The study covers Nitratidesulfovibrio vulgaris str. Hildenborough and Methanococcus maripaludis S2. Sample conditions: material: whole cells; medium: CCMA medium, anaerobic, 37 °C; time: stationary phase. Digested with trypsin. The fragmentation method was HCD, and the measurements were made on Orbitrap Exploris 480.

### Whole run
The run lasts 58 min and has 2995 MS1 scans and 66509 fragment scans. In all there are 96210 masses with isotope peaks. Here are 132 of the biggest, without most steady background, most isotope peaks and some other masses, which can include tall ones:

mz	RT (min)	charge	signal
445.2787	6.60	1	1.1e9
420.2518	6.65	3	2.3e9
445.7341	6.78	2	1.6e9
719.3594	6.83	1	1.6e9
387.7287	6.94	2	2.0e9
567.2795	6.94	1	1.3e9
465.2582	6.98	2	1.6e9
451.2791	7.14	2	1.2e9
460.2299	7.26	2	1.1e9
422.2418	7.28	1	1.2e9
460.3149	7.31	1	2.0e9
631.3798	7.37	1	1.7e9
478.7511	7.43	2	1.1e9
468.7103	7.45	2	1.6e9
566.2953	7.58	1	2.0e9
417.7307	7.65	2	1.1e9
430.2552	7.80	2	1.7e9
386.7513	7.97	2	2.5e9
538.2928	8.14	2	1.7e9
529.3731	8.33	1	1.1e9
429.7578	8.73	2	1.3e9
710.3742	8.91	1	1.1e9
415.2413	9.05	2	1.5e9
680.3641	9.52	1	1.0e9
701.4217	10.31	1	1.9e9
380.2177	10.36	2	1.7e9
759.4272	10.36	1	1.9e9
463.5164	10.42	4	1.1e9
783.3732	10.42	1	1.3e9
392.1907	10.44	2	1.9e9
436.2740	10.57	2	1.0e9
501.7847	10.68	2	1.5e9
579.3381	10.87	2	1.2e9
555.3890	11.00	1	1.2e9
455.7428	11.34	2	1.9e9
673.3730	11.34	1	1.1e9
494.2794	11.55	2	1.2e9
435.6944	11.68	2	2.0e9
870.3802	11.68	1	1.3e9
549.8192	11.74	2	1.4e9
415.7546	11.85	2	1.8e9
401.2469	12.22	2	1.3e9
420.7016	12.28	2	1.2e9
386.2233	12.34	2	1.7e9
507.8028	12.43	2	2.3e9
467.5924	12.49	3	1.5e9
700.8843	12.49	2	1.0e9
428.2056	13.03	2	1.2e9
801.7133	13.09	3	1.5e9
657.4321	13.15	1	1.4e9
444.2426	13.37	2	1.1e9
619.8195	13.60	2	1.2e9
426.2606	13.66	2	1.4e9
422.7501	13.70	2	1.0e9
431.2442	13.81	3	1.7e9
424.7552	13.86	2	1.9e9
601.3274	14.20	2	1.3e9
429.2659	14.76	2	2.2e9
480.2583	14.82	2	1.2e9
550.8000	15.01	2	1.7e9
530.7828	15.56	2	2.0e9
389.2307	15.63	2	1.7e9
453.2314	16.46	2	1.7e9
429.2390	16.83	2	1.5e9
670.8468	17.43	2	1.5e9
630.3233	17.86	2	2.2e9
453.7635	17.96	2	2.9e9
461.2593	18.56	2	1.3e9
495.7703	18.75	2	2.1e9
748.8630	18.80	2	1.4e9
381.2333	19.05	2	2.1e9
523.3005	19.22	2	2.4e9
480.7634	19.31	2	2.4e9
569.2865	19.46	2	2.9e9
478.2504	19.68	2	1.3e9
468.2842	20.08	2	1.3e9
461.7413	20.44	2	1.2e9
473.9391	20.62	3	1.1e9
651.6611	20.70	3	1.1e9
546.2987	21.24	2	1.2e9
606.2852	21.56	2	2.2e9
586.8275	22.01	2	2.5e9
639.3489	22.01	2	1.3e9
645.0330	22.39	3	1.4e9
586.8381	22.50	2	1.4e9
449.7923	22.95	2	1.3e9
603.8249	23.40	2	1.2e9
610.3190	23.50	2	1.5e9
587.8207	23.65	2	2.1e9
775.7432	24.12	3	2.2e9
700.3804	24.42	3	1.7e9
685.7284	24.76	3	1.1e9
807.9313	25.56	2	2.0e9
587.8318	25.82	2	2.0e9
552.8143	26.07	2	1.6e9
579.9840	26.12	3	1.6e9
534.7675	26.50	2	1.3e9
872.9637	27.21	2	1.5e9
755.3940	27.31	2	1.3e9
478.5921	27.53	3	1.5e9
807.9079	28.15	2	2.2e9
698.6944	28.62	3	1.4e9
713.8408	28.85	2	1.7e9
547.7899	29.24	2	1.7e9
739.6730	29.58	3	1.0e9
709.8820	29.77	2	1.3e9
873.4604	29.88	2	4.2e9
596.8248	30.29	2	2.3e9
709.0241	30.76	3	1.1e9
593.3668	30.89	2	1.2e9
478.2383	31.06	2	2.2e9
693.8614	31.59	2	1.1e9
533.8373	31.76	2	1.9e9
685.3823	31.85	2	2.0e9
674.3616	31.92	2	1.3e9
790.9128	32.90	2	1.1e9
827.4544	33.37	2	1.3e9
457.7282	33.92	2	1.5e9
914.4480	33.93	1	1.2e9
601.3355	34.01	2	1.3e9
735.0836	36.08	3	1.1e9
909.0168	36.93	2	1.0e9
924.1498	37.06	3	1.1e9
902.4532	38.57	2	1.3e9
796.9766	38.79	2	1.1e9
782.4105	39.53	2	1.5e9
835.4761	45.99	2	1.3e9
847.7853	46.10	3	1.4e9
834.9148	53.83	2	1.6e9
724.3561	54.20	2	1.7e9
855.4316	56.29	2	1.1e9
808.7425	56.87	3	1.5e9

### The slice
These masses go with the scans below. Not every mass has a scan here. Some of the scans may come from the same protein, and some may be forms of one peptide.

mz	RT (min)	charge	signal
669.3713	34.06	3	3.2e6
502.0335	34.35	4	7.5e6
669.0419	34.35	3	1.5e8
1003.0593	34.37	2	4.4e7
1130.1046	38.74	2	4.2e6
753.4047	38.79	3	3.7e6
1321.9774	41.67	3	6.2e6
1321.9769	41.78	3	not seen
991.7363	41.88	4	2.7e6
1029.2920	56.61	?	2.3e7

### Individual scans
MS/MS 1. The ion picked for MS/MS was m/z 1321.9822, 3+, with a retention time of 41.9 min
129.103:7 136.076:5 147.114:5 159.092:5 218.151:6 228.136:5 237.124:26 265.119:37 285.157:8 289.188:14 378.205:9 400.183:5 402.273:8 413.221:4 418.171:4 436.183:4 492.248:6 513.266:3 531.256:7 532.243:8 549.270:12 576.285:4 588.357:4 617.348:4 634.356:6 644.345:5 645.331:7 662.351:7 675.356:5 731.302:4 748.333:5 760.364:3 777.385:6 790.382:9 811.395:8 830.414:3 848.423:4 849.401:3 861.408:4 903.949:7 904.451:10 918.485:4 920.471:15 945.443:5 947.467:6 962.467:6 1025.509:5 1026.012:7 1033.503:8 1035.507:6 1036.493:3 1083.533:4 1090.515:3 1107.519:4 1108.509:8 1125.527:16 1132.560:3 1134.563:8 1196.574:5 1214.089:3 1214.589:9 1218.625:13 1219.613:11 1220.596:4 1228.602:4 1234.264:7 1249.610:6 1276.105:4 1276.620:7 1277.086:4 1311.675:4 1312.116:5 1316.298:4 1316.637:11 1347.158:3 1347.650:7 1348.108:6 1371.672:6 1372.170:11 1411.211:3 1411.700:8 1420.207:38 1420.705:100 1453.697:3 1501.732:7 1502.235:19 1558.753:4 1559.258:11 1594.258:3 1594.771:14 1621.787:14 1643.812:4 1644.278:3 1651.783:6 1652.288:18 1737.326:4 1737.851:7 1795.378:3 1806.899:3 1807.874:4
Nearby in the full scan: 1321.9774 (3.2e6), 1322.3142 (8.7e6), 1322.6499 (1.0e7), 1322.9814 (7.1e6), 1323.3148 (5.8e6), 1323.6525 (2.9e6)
Candidate sequences: {"TYINGIDANYPPFAYVDKDGKPAGFDVDSMNWIAAK": "99%"}
Protein: Amino acid ABC transporter, periplasmic amino acid-binding protein (DVU_0386, Q72F29, Nitratidesulfovibrio vulgaris)
Annotated peaks:
- y26²⁺ 13C, 1420.705
- y26²⁺, 1420.207
- b2, 265.119
- a2, 237.124
- y27²⁺ 13C, 1502.235
- y30²⁺ 13C, 1652.288
- b10, 1125.527
- y8, 920.471
- y15, 1621.787
- y3, 289.188
- b5, 549.270
- precursor-NH3³⁺ 13C, 1316.637
- y28²⁺ 13C, 1559.258
- y25²⁺ 13C, 1372.170
- y17²⁺ 13C, 904.451
- b3, 378.205
- internal-ING, 285.157
- y15²⁺, 811.395
- y26-NH3²⁺, 1411.700
- b10-NH3, 1108.509
- y4, 402.273
- y10, 1134.563
- b5-NH3, 532.243
- b5-H2O, 531.256
- b6, 662.351
- y19²⁺ 13C, 1026.012
- y1-H2O, 129.103
- y17²⁺, 903.949
- b6-NH3, 645.331
- y27²⁺, 1501.732
- y30²⁺, 1651.783
- b9, 962.467
- y9, 1035.507
- b4, 492.248
- y2, 218.151
- b7, 777.385
- y11, 1249.610
- a6, 634.356
- y25²⁺, 1371.672
- y1, 147.114
- y19²⁺, 1025.509
- internal-NGID, 400.183
- imm W, 159.092
- internal-PPFAYV, 675.356
- b6-H2O, 644.345
- internal-IN, 228.136
- imm Y, 136.076
- b9-NH3, 945.443
- internal-PPFAY, 576.285
- b10-H2O, 1107.519
- y28²⁺, 1558.753
- internal-PPFA, 413.221
- precursor-NH3³⁺, 1316.298
- b22²⁺, 1220.596
- y5, 588.357
- b8, 848.423
- b24-NH3²⁺, 1276.105
- y29²⁺, 1594.258
- y26-H2O²⁺, 1411.211
- y13, 1453.697
- b7-NH3, 760.364
- y22²⁺, 1214.089
- y21²⁺, 1132.560
- y17, 1806.899
- b8-H2O, 830.414

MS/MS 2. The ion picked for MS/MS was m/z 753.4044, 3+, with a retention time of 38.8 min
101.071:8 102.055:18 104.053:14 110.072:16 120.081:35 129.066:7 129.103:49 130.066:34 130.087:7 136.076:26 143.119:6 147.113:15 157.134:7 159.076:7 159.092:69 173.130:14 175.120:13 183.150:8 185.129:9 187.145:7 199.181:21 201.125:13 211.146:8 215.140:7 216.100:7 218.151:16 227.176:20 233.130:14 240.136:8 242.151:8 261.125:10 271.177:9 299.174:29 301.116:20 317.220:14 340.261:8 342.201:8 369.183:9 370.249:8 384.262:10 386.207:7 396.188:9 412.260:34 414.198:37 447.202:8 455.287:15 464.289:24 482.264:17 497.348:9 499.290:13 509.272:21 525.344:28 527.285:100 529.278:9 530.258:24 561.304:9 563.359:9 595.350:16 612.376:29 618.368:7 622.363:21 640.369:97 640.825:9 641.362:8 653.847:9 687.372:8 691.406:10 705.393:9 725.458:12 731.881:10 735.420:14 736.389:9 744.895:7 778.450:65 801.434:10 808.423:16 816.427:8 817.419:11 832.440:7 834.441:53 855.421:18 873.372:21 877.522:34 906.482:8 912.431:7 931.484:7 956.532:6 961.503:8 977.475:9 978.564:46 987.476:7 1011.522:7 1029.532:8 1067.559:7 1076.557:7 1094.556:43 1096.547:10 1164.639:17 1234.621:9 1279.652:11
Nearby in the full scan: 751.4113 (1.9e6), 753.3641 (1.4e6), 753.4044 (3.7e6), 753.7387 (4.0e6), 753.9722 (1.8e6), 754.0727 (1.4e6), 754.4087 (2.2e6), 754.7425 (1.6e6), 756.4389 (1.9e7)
Candidate sequences: {"KQITFSEPYWTVSQVFVAK": "99%"}
Protein: Amino acid ABC transporter, periplasmic amino acid-binding protein (DVU_0386, Q72F29, Nitratidesulfovibrio vulgaris)
Annotated peaks:
- imm W, 159.092
- y7, 778.450
- b7, 834.441
- y1-H2O, 129.103
- y9, 978.564
- b9, 1094.556
- imm F, 120.081
- y8, 877.522
- imm Y, 136.076
- y4, 464.289
- imm E, 102.055
- y10, 1164.639
- y2, 218.151
- y1, 147.113
- y3, 317.220
- y2-NH3, 201.125
- b7-NH3, 817.419
- y6, 691.406
- b12-H2O²⁺, 731.881
- b6, 705.393
- y5, 563.359
- b10²⁺, 640.825
- imm Q, 101.071
- b7-H2O, 816.427
- b2-NH3, 240.136
- b6-H2O, 687.372
- b3, 370.249
- internal-PYW, 447.202
- y1-NH3, 130.087
- b8, 931.484
- b5, 618.368
- b9-H2O, 1076.557

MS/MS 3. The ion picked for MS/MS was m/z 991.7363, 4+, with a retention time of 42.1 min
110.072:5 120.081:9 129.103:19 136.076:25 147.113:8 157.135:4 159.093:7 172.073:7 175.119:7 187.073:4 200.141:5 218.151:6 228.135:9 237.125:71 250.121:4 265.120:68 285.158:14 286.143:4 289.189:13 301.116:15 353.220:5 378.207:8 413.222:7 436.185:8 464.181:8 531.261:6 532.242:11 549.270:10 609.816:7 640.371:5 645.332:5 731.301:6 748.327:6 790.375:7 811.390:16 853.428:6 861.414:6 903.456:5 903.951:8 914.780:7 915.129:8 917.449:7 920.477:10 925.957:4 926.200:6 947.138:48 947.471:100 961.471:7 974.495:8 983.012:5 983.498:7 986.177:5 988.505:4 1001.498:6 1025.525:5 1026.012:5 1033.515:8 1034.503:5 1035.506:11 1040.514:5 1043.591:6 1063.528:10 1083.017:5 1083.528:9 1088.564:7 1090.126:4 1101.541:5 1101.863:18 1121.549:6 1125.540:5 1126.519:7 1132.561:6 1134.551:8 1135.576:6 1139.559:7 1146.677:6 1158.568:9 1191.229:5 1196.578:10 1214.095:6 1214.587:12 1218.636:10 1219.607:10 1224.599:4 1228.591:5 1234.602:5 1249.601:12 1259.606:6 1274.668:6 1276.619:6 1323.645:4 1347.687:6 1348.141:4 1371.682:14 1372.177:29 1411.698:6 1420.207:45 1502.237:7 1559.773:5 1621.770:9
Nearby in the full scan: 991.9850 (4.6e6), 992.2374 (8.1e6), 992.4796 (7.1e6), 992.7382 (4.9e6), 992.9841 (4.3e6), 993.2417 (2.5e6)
The same neutral mass as scan 1, in a different charge state and at about the same time. The peaks in common include that scan's y15, y15²⁺, y17²⁺, y19²⁺, y21²⁺, y22²⁺, y25²⁺ and y26²⁺.
Candidate sequences: {"TYINGIDANYPPFAYVDKDGKPAGFDVDSMNWIAAK": "99%"}
Protein: Amino acid ABC transporter, periplasmic amino acid-binding protein (DVU_0386, Q72F29, Nitratidesulfovibrio vulgaris)
Annotated peaks:
- y26³⁺ 13C, 947.471
- a2, 237.125
- b2, 265.120
- y26³⁺, 947.138
- y26²⁺, 1420.207
- y25²⁺ 13C, 1372.177
- imm Y, 136.076
- y1-H2O, 129.103
- y15²⁺, 811.390
- internal-DAN, 301.116
- internal-ING, 285.158
- y25²⁺, 1371.682
- y3, 289.189
- y22²⁺ 13C, 1214.587
- y11, 1249.601
- y9, 1035.506
- b5-NH3, 532.242
- y8, 920.477
- b5, 549.270
- imm F, 120.081
- internal-IN, 228.135
- y20²⁺ 13C, 1083.528
- y15, 1621.770
- b3, 378.207
- y10, 1134.551
- y1, 147.113
- internal-DANY, 464.181
- y17²⁺, 903.951
- imm W, 159.093
- y18²⁺, 961.471
- y25³⁺, 914.780
- internal-PPFA, 413.222
- internal-NG, 172.073
- y2, 218.151
- y26-NH3²⁺, 1411.698
- y27³⁺, 1001.498
- y22²⁺, 1214.095
- y21²⁺, 1132.561
- b5-H2O, 531.261
- y30³⁺, 1101.541
- b6-NH3, 645.332
- y2-H2O, 200.141
- y8-NH3, 903.456
- y20²⁺, 1083.017
- y19²⁺, 1025.525
- b10, 1125.540
- internal-DA, 187.073
- internal-GID, 286.143

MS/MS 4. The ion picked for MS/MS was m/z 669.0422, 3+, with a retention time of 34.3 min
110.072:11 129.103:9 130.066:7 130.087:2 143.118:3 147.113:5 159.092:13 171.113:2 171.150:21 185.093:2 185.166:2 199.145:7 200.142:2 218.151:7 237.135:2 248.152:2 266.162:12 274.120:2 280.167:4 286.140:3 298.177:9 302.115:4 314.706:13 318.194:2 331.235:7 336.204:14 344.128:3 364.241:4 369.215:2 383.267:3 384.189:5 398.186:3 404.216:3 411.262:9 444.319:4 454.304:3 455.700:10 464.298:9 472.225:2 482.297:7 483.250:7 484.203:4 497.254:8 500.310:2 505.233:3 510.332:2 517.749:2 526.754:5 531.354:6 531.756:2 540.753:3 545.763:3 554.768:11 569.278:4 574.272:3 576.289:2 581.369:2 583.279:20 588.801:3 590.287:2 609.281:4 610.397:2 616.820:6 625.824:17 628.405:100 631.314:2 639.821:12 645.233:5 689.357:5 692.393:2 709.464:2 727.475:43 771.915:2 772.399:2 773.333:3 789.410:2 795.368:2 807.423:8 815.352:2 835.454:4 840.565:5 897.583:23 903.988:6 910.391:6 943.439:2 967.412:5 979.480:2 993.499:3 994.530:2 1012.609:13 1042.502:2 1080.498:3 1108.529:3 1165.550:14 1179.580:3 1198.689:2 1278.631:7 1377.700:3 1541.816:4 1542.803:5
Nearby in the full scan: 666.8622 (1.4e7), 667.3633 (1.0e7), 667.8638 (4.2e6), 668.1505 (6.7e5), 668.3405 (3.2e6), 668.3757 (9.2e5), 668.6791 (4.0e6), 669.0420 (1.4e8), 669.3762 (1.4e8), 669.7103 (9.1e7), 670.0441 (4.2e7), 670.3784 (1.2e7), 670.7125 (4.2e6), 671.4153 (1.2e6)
Candidate sequences: {"VVHKPMDWDGIVPSLLAK": "99%"}
Protein: Amino acid ABC transporter, periplasmic amino acid-binding protein (DVU_0386, Q72F29, Nitratidesulfovibrio vulgaris)
Annotated peaks:
- y6, 628.405
- y7, 727.475
- y9, 897.583
- a2, 171.150
- b10²⁺, 583.279
- b3, 336.204
- b10, 1165.550
- imm W, 159.092
- y10, 1012.609
- y6²⁺, 314.706
- b11²⁺, 639.821
- internal-HK, 266.162
- imm H, 110.072
- b9²⁺, 554.768
- y1-H2O, 129.103
- internal-PSLL, 411.262
- b4, 464.298
- internal-PSL, 298.177
- b8²⁺, 497.254
- b7, 807.423
- b11, 1278.631
- y2, 218.151
- internal-PSLLA, 482.297
- y3, 331.235
- b2, 199.145
- y5, 531.354
- y16²⁺, 903.988
- y1, 147.113
- y8, 840.565
- b12²⁺, 689.357
- internal-PMDWD, 645.233
- y14, 1541.816
- y7²⁺, 364.241
- internal-DW, 302.115
- y15²⁺, 835.454
- internal-PSL-H2O, 280.167
- y4, 444.319
- internal-PMD, 344.128
- b12, 1377.700
- internal-GI-CO, 143.118
- b10-H2O²⁺, 574.272
- b7²⁺, 404.216
- b8, 993.499
- b9, 1108.529
- internal-DGI, 286.140
- b9-H2O²⁺, 545.763
- y6-H2O, 610.397
- internal-PS, 185.093
- b6, 692.393
- b11-NH3²⁺, 631.314
- internal-GI, 171.113
- b14-H2O²⁺, 772.399
- b7-H2O, 789.410
- internal-KPMD, 472.225
- internal-DW-CO, 274.120
- y11, 1198.689
- y7-H2O, 709.464
- y1-NH3, 130.087
- b3-H2O, 318.194
- internal-VH, 237.135
- y2-H2O, 200.142

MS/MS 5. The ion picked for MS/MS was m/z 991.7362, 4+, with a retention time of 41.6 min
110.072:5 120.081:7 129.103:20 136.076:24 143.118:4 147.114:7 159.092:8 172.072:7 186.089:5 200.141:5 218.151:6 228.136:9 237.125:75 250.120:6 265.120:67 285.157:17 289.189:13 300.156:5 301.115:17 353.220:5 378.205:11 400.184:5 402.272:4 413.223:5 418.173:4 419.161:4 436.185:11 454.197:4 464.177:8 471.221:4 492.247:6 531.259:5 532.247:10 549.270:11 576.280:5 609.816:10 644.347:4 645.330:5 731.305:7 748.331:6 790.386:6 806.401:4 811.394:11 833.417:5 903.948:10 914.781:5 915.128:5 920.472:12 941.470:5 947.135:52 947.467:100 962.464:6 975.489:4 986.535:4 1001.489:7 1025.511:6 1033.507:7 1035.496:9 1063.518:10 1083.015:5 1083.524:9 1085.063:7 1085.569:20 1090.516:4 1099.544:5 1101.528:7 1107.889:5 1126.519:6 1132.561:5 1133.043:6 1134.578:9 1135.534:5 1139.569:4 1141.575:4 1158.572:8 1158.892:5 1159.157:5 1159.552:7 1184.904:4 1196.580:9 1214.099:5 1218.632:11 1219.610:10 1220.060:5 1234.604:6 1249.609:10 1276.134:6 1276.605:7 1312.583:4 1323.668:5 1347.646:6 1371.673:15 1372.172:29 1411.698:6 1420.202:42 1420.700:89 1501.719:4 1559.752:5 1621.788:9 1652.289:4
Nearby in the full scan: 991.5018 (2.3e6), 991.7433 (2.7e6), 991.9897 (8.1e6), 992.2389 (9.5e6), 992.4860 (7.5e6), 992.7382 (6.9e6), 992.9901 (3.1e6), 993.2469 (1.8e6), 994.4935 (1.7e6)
Same precursor as scan 3. Shared peaks include scan 3's y21²⁺, y22²⁺, y25²⁺, y25³⁺, y26²⁺, y26³⁺, y27³⁺ and y30³⁺.
Candidate sequences: {"TYINGIDANYPPFAYVDKDGKPAGFDVDSMNWIAAK": "99%"}
Protein: Amino acid ABC transporter, periplasmic amino acid-binding protein (DVU_0386, Q72F29, Nitratidesulfovibrio vulgaris)
Annotated peaks:
- y26³⁺ 13C, 947.467
- y26²⁺ 13C, 1420.700
- a2, 237.125
- b2, 265.120
- y26³⁺, 947.135
- y26²⁺, 1420.202
- y25²⁺ 13C, 1372.172
- imm Y, 136.076
- y1-H2O, 129.103
- internal-DAN, 301.115
- internal-ING, 285.157
- y25²⁺, 1371.673
- y3, 289.189
- y8, 920.472
- y15²⁺, 811.394
- b3, 378.205
- b5, 549.270
- y17²⁺, 903.948
- b5-NH3, 532.247
- y15, 1621.788
- y9, 1035.496
- y20²⁺ 13C, 1083.524
- internal-IN, 228.136
- y10, 1134.578
- imm W, 159.092
- internal-DANY, 464.177
- y30³⁺, 1101.528
- internal-NG, 172.072
- imm F, 120.081
- y1, 147.114
- y27³⁺, 1001.489
- y26-NH3²⁺, 1411.698
- y2, 218.151
- b9, 962.464
- b4, 492.247
- y19²⁺, 1025.511
- y22²⁺, 1214.099
- b5-H2O, 531.259
- internal-NGID, 400.184
- internal-IDA, 300.156
- y23³⁺, 833.417
- internal-PPFA, 413.223
- y21²⁺, 1132.561
- y25³⁺, 914.781
- b6-NH3, 645.330
- internal-AN, 186.089
- y2-H2O, 200.141
- y20²⁺, 1083.015
- y4, 402.272
- b6-H2O, 644.347
- y27²⁺, 1501.719

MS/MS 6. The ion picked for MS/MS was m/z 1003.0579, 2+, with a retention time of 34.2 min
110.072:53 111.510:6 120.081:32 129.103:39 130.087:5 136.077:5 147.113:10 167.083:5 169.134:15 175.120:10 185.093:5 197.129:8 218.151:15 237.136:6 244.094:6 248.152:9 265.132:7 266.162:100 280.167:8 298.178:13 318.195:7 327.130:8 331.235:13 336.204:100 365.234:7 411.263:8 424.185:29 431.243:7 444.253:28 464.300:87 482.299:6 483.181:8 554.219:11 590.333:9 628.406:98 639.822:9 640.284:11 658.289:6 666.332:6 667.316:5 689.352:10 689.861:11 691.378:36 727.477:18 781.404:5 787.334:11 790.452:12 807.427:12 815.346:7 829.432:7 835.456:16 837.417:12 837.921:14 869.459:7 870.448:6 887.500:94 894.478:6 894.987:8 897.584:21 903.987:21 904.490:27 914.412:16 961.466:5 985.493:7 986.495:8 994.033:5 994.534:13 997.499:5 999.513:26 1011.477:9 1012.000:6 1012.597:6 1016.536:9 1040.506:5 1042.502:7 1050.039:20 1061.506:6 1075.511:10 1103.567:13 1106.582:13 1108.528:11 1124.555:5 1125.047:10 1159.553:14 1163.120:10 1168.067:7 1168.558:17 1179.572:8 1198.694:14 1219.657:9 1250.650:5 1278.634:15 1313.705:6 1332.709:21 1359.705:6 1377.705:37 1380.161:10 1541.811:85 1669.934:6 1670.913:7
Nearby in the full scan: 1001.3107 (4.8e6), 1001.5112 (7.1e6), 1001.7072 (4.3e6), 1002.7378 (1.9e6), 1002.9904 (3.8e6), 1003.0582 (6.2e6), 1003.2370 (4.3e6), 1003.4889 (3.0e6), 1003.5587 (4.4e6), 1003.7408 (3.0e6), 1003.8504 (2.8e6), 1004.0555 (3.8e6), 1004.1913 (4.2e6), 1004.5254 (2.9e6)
The same neutral mass as scan 4, at another charge and at about the same time. Recurring here: scan 4's y3, y6, y7, y9, y11, y14, y15²⁺ and y16²⁺.
Candidate sequences: {"VVHKPMDWDGIVPSLLAK": "99%"}
Protein: Amino acid ABC transporter, periplasmic amino acid-binding protein (DVU_0386, Q72F29, Nitratidesulfovibrio vulgaris)
Annotated peaks:
- internal-HK, 266.162
- b3, 336.204
- y6, 628.406
- b4, 464.300
- y14, 1541.811
- imm H, 110.072
- y1-H2O, 129.103
- b12, 1377.705
- y16²⁺ 13C, 904.490
- y9, 897.584
- y16²⁺, 903.987
- y7, 727.477
- y15²⁺, 835.456
- y2, 218.151
- internal-VP-CO, 169.134
- b11, 1278.634
- y11, 1198.694
- internal-PSL, 298.178
- y3, 331.235
- precursor-NH3²⁺, 994.534
- b7, 807.427
- b9, 1108.528
- b12²⁺, 689.352
- y1, 147.113
- b11²⁺, 639.822
- internal-PSL-H2O, 280.167
- y16-H2O²⁺, 894.987
- internal-PSLL, 411.263
- internal-VP, 197.129
- b15-NH3²⁺, 829.432
- b3-H2O, 318.195
- internal-VHK, 365.234
- internal-PSLLA, 482.299
- y12, 1313.705
- b12-H2O, 1359.705
- b16²⁺, 894.478
- internal-VH, 237.136
- b14²⁺, 781.404
- internal-PS-H2O, 167.083
- y1-NH3, 130.087
- internal-PS, 185.093

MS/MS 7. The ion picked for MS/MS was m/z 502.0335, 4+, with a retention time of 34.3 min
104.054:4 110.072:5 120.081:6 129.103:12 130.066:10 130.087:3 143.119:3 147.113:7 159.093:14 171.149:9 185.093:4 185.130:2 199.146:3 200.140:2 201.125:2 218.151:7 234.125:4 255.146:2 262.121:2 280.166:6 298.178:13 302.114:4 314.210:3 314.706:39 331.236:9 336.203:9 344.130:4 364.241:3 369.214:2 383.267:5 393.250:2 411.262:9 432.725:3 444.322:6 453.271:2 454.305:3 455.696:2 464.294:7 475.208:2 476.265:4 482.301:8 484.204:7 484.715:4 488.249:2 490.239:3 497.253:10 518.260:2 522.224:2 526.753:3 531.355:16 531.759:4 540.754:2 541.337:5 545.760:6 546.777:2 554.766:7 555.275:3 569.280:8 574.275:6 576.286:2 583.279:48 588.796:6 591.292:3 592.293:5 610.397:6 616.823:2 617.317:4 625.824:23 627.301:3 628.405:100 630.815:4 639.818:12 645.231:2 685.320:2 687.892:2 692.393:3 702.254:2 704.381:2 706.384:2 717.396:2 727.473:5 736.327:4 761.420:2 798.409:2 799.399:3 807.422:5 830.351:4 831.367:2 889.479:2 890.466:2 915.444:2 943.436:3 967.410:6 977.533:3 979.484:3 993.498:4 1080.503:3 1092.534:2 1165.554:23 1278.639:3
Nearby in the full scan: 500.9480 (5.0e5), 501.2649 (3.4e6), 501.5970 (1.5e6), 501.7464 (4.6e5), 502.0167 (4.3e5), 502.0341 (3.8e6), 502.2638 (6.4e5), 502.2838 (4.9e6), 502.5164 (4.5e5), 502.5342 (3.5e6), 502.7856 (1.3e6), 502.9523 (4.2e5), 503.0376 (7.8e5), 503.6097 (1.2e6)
Same neutral mass as scan 4, in a different charge state and at about the same time. Recurring here: scan 4's y2, y3, y4, y5, y6, y6²⁺, y7 and y7²⁺.
Candidate sequences: {"VVHKPMDWDGIVPSLLAK": "99%"}
Protein: Amino acid ABC transporter, periplasmic amino acid-binding protein (DVU_0386, Q72F29, Nitratidesulfovibrio vulgaris)
Annotated peaks:
- y6, 628.405
- b10²⁺, 583.279
- y6²⁺, 314.706
- b10, 1165.554
- y5, 531.355
- imm W, 159.093
- internal-PSL, 298.178
- b11²⁺, 639.818
- y1-H2O, 129.103
- b8²⁺, 497.253
- a2, 171.149
- internal-PSLL, 411.262
- y3, 331.236
- b3, 336.203
- internal-PSLLA, 482.301
- b4, 464.294
- y1, 147.113
- b9²⁺, 554.766
- y2, 218.151
- internal-PSL-H2O, 280.166
- b10-H2O²⁺, 574.275
- y6-H2O, 610.397
- b9-H2O²⁺, 545.760
- y4, 444.322
- y7, 727.473
- imm H, 110.072
- b7, 807.422
- internal-PS, 185.093
- b11-H2O²⁺, 630.815
- internal-DW, 302.114
- imm M, 104.054
- internal-PMD, 344.130
- b8, 993.498
- y3-NH3, 314.210
- b2, 199.146
- y7²⁺, 364.241
- y1-NH3, 130.087
- b11, 1278.639
- b6, 692.393
- y2-NH3, 201.125
- internal-PMDWDG, 702.254
- y2-H2O, 200.140
- internal-PMDWD, 645.231
- b8-H2O²⁺, 488.249
- internal-LA, 185.130

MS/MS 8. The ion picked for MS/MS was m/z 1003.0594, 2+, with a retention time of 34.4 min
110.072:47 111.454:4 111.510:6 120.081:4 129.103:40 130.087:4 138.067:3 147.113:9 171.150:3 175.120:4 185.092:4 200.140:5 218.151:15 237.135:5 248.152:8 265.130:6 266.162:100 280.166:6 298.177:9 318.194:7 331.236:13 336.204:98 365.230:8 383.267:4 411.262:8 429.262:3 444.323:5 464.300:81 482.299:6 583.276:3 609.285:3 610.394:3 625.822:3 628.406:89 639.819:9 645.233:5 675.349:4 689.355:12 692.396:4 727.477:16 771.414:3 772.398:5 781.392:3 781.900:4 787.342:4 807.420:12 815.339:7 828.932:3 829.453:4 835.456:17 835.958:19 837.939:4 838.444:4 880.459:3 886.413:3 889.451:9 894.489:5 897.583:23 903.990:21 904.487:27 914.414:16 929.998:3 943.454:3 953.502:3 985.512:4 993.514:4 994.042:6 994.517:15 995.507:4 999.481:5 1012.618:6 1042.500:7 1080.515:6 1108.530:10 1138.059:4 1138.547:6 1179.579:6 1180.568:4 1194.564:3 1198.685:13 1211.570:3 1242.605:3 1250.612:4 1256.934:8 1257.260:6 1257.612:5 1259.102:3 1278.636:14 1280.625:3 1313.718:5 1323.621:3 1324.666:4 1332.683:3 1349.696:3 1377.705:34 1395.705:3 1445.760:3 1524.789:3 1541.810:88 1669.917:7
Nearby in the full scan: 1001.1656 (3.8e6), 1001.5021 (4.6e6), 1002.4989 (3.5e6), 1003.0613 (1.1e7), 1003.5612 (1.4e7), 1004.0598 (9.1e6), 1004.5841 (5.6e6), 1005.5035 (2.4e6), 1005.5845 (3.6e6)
Same neutral mass as scan 4, at another charge and at about the same time. Shared peaks include that scan's y6, y7, y9, y10, y11, y14, y15²⁺ and y16²⁺.
Candidate sequences: {"VVHKPMDWDGIVPSLLAK": "99%"}
Protein: Amino acid ABC transporter, periplasmic amino acid-binding protein (DVU_0386, Q72F29, Nitratidesulfovibrio vulgaris)
Annotated peaks:
- internal-HK, 266.162
- b3, 336.204
- y6, 628.406
- y14, 1541.810
- b4, 464.300
- imm H, 110.072
- y1-H2O, 129.103
- b12, 1377.705
- y16²⁺ 13C, 904.487
- y9, 897.583
- y16²⁺, 903.990
- y15²⁺ 13C, 835.958
- y15²⁺, 835.456
- y7, 727.477
- y2, 218.151
- b11, 1278.636
- y3, 331.236
- y11, 1198.685
- b7, 807.420
- b12²⁺, 689.355
- b9, 1108.530
- internal-PSL, 298.177
- y1, 147.113
- b11²⁺, 639.819
- internal-VHK, 365.230
- internal-PSLL, 411.262
- y15, 1669.917
- b3-H2O, 318.194
- internal-PSLLA, 482.299
- precursor-H2O²⁺, 994.042
- y10, 1012.618
- internal-PSL-H2O, 280.166
- internal-VH, 237.135
- b14-H2O²⁺, 772.398
- b16²⁺, 894.489
- y12, 1313.718
- y2-H2O, 200.140
- y4, 444.323
- internal-PMDWD, 645.233
- b15²⁺ 13C, 838.444
- b14²⁺ 13C, 781.900
- b8, 993.514
- b15²⁺, 837.939
- b6, 692.396
- internal-PS, 185.092
- y1-NH3, 130.087
- y14²⁺, 771.414
- b10²⁺, 583.276
- b15-H2O²⁺, 828.932
- y14-NH3, 1524.789
- b17²⁺, 929.998
- a2, 171.150
- b14²⁺, 781.392
- y6-H2O, 610.394

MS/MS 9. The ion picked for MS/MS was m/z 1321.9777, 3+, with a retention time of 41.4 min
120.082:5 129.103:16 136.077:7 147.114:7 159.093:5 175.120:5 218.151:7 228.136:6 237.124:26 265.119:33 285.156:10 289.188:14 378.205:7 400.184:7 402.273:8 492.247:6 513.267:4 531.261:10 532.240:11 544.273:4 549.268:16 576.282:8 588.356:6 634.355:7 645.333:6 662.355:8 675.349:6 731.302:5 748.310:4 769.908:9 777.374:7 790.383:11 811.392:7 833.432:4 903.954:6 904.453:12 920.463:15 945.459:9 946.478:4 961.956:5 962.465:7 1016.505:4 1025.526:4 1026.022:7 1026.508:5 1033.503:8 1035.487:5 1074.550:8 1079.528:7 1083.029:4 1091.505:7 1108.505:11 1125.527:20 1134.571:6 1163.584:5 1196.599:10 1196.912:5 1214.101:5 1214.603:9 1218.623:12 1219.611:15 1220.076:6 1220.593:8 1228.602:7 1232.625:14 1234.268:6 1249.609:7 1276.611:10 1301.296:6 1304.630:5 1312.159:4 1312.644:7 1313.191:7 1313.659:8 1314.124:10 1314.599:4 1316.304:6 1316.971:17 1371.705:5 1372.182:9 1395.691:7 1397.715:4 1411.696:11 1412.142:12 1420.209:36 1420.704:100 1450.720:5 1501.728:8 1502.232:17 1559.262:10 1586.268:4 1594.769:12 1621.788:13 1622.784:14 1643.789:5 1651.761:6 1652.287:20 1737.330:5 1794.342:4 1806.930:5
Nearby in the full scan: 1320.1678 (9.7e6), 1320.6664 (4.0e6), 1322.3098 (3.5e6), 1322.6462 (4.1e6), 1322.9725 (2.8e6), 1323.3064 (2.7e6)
The same neutral mass as scan 5, in a different charge state and at about the same time. The peaks in common include scan 5's y15, y15²⁺, y17²⁺, y19²⁺, y20²⁺, y22²⁺, y26²⁺ and y27²⁺.
Candidate sequences: {"TYINGIDANYPPFAYVDKDGKPAGFDVDSMNWIAAK": "99%"}
Protein: Amino acid ABC transporter, periplasmic amino acid-binding protein (DVU_0386, Q72F29, Nitratidesulfovibrio vulgaris)
Annotated peaks:
- y26²⁺ 13C, 1420.704
- y26²⁺, 1420.209
- b2, 265.119
- a2, 237.124
- b10, 1125.527
- y27²⁺ 13C, 1502.232
- b5, 549.268
- y1-H2O, 129.103
- y8, 920.463
- b30-H2O²⁺, 1622.784
- y3, 289.188
- y15, 1621.788
- y17²⁺ 13C, 904.453
- b10-NH3, 1108.505
- y26-NH3²⁺, 1411.696
- b5-NH3, 532.240
- internal-ING, 285.156
- y24-H2O²⁺, 1314.124
- b5-H2O, 531.261
- y22²⁺ 13C, 1214.603
- b6, 662.355
- y4, 402.273
- b22²⁺, 1220.593
- y27²⁺, 1501.728
- internal-PPFAY, 576.282
- internal-NGID, 400.184
- b19²⁺, 1079.528
- y15²⁺, 811.392
- y11, 1249.609
- imm Y, 136.077
- b3, 378.205
- b9, 962.465
- y19²⁺ 13C, 1026.022
- y1, 147.114
- b7, 777.374
- y2, 218.151
- a6, 634.355
- precursor-NH3³⁺, 1316.304
- internal-PPFAYV, 675.349
- y30²⁺, 1651.761
- b6-NH3, 645.333
- internal-IN, 228.136
- y5, 588.356
- y10, 1134.571
- y17²⁺, 903.954
- b4, 492.247
- y9, 1035.487
- y22²⁺, 1214.101
- b21-NH3²⁺, 1163.584
- imm F, 120.082
- imm W, 159.093
- y17, 1806.930
- y7, 833.432
- y19-H2O²⁺, 1016.505
- y20²⁺, 1083.029
- y19²⁺, 1025.526

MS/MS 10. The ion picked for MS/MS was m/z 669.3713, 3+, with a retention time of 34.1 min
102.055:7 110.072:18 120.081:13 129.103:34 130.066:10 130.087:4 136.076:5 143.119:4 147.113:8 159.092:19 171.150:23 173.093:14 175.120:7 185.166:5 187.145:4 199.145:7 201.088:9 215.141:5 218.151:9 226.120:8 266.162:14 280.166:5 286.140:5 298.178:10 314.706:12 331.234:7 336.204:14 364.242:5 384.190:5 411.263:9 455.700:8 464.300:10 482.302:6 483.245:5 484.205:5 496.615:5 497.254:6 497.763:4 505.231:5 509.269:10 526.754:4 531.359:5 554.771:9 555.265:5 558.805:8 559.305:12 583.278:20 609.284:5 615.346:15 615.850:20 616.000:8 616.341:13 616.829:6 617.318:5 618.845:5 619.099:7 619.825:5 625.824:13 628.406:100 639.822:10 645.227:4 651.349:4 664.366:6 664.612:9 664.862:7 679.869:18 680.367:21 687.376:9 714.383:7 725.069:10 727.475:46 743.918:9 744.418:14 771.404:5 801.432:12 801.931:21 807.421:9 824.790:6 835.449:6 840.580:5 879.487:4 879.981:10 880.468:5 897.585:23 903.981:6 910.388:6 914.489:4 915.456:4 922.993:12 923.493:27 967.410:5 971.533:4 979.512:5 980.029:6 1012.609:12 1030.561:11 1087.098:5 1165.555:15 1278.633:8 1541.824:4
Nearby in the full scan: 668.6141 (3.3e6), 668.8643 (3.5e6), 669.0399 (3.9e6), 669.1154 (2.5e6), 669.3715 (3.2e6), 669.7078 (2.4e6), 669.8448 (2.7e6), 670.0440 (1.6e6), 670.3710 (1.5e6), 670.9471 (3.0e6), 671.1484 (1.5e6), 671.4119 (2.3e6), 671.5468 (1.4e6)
Candidate sequences: {"VVHKPMDWDGIVPSLLAK isolated at M+1": "99%"}
Protein: Amino acid ABC transporter, periplasmic amino acid-binding protein (DVU_0386, Q72F29, Nitratidesulfovibrio vulgaris)
Annotated peaks:
- y6, 628.406
- y7, 727.475
- y1-H2O, 129.103
- a2, 171.150
- y9, 897.585
- b10²⁺, 583.278
- imm W, 159.092
- imm H, 110.072
- b10, 1165.555
- internal-HK, 266.162
- b3, 336.204
- y6²⁺, 314.706
- y10, 1012.609
- b4, 464.300
- internal-PSL, 298.178
- b11²⁺, 639.822
- b9²⁺, 554.771
- b7, 807.421
- y2, 218.151
- internal-PSLL, 411.263
- b11, 1278.633
- y1, 147.113
- b2, 199.145
- y3, 331.234
- b8²⁺, 497.254
- internal-PSLLA, 482.302
- y16²⁺, 903.981
- y15²⁺, 835.449
- y14²⁺, 771.404
- internal-DGI, 286.140
- y5, 531.359
- y7²⁺, 364.242
- internal-PSL-H2O, 280.166
- y14, 1541.824
- y1-NH3, 130.087

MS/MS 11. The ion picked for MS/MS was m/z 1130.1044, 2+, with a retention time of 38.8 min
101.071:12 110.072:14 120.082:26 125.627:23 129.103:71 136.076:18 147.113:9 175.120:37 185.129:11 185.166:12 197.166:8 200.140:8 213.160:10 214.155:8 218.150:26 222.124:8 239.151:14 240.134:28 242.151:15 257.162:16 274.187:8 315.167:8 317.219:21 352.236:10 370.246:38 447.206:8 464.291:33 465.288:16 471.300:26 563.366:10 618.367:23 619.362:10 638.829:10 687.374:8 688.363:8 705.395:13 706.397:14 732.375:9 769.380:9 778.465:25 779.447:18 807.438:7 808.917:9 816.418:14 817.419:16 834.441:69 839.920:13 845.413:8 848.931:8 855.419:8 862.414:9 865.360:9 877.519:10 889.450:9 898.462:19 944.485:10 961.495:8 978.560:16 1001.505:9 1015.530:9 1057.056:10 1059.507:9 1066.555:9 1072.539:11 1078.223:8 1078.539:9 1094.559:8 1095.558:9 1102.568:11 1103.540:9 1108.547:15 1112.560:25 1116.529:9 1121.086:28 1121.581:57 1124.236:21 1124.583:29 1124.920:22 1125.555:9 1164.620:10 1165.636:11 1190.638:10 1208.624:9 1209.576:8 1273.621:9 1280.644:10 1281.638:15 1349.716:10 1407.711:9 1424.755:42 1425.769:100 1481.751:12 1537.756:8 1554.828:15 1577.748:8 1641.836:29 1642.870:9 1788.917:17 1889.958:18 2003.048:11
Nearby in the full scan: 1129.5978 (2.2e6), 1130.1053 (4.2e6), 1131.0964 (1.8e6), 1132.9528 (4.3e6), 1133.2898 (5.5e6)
Compared with scan 2, the neutral mass is about 1.00 Da heavier. The peaks in common include that scan's b6, b7, b9, y1, y2, y3, y4 and y5. Shifted by that mass: that scan's y7 to 779.447, y10 to 1165.636.
Candidate sequences: {"KQITFSEPYWTVSQ(deam)VFVAK": "60%", "KQITFSEPYWTVSQVFVAK isolated at M+1": "30%"}
Protein: Amino acid ABC transporter, periplasmic amino acid-binding protein (DVU_0386, Q72F29, Nitratidesulfovibrio vulgaris)
Annotated peaks (top candidate):
- y12, 1425.769
- y1-H2O, 129.103
- b7, 834.441
- precursor-NH3²⁺, 1121.581
- b3, 370.246
- y4, 464.291
- y14, 1641.836
- precursor-H2O²⁺, 1121.086
- b2-NH3, 240.134
- y2, 218.150
- b4, 471.300
- imm F, 120.082
- b5, 618.367
- y3, 317.219
- b15²⁺, 898.462
- y16, 1889.958
- imm Y, 136.076
- y7, 779.447
- y15, 1788.917
- b2, 257.162
- b7-NH3, 817.419
- b10 13C, 1281.638
- internal-QI, 242.151
- y13, 1554.828
- b2-H2O, 239.151
- b7-H2O, 816.418
- b6, 705.395
- b14-H2O²⁺, 839.920
- imm Q, 101.071
- y10, 1165.636
- y17, 2003.048
- b10, 1280.644
- b3-H2O, 352.236
- y5, 563.366
- b18²⁺, 1057.056
- y1, 147.113
- y12-H2O, 1407.711
- b15-H2O²⁺, 889.450
- y13-NH3²⁺, 769.380
- b9 13C, 1095.558
- b12-NH3²⁺, 732.375
- b9, 1094.559
- b14²⁺, 848.931
- b6-H2O, 687.374
- b6-NH3, 688.363
- y13-NH3, 1537.756
- y2-H2O, 200.140
- internal-PYW, 447.206

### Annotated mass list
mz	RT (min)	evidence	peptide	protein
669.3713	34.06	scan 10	VVHKPMDWDGIVPSLLAK isolated at M+1	Amino acid ABC transporter, periplasmic amino acid-binding protein (Q72F29)
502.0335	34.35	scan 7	VVHKPMDWDGIVPSLLAK	Amino acid ABC transporter, periplasmic amino acid-binding protein (Q72F29)
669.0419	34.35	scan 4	VVHKPMDWDGIVPSLLAK	Amino acid ABC transporter, periplasmic amino acid-binding protein (Q72F29)
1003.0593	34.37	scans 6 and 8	VVHKPMDWDGIVPSLLAK	Amino acid ABC transporter, periplasmic amino acid-binding protein (Q72F29)
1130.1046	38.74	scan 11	KQITFSEPYWTVSQ(deam)VFVAK (uncertain)	Amino acid ABC transporter, periplasmic amino acid-binding protein (Q72F29)
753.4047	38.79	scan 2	KQITFSEPYWTVSQVFVAK	Amino acid ABC transporter, periplasmic amino acid-binding protein (Q72F29)
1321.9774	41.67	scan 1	TYINGIDANYPPFAYVDKDGKPAGFDVDSMNWIAAK	Amino acid ABC transporter, periplasmic amino acid-binding protein (Q72F29)
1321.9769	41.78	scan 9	TYINGIDANYPPFAYVDKDGKPAGFDVDSMNWIAAK	Amino acid ABC transporter, periplasmic amino acid-binding protein (Q72F29)
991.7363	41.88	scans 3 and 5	TYINGIDANYPPFAYVDKDGKPAGFDVDSMNWIAAK	Amino acid ABC transporter, periplasmic amino acid-binding protein (Q72F29)
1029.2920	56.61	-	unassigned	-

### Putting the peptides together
- Scans 1, 2, 3, 4, 5, 6, 7, 8, 9, 10 and 11: 3 peptides of Amino acid ABC transporter, periplasmic amino acid-binding protein (DVU_0386, Q72F29, Nitratidesulfovibrio vulgaris). These scans cover residues 27-62, 67-84 and 101-119 of its 249 residues.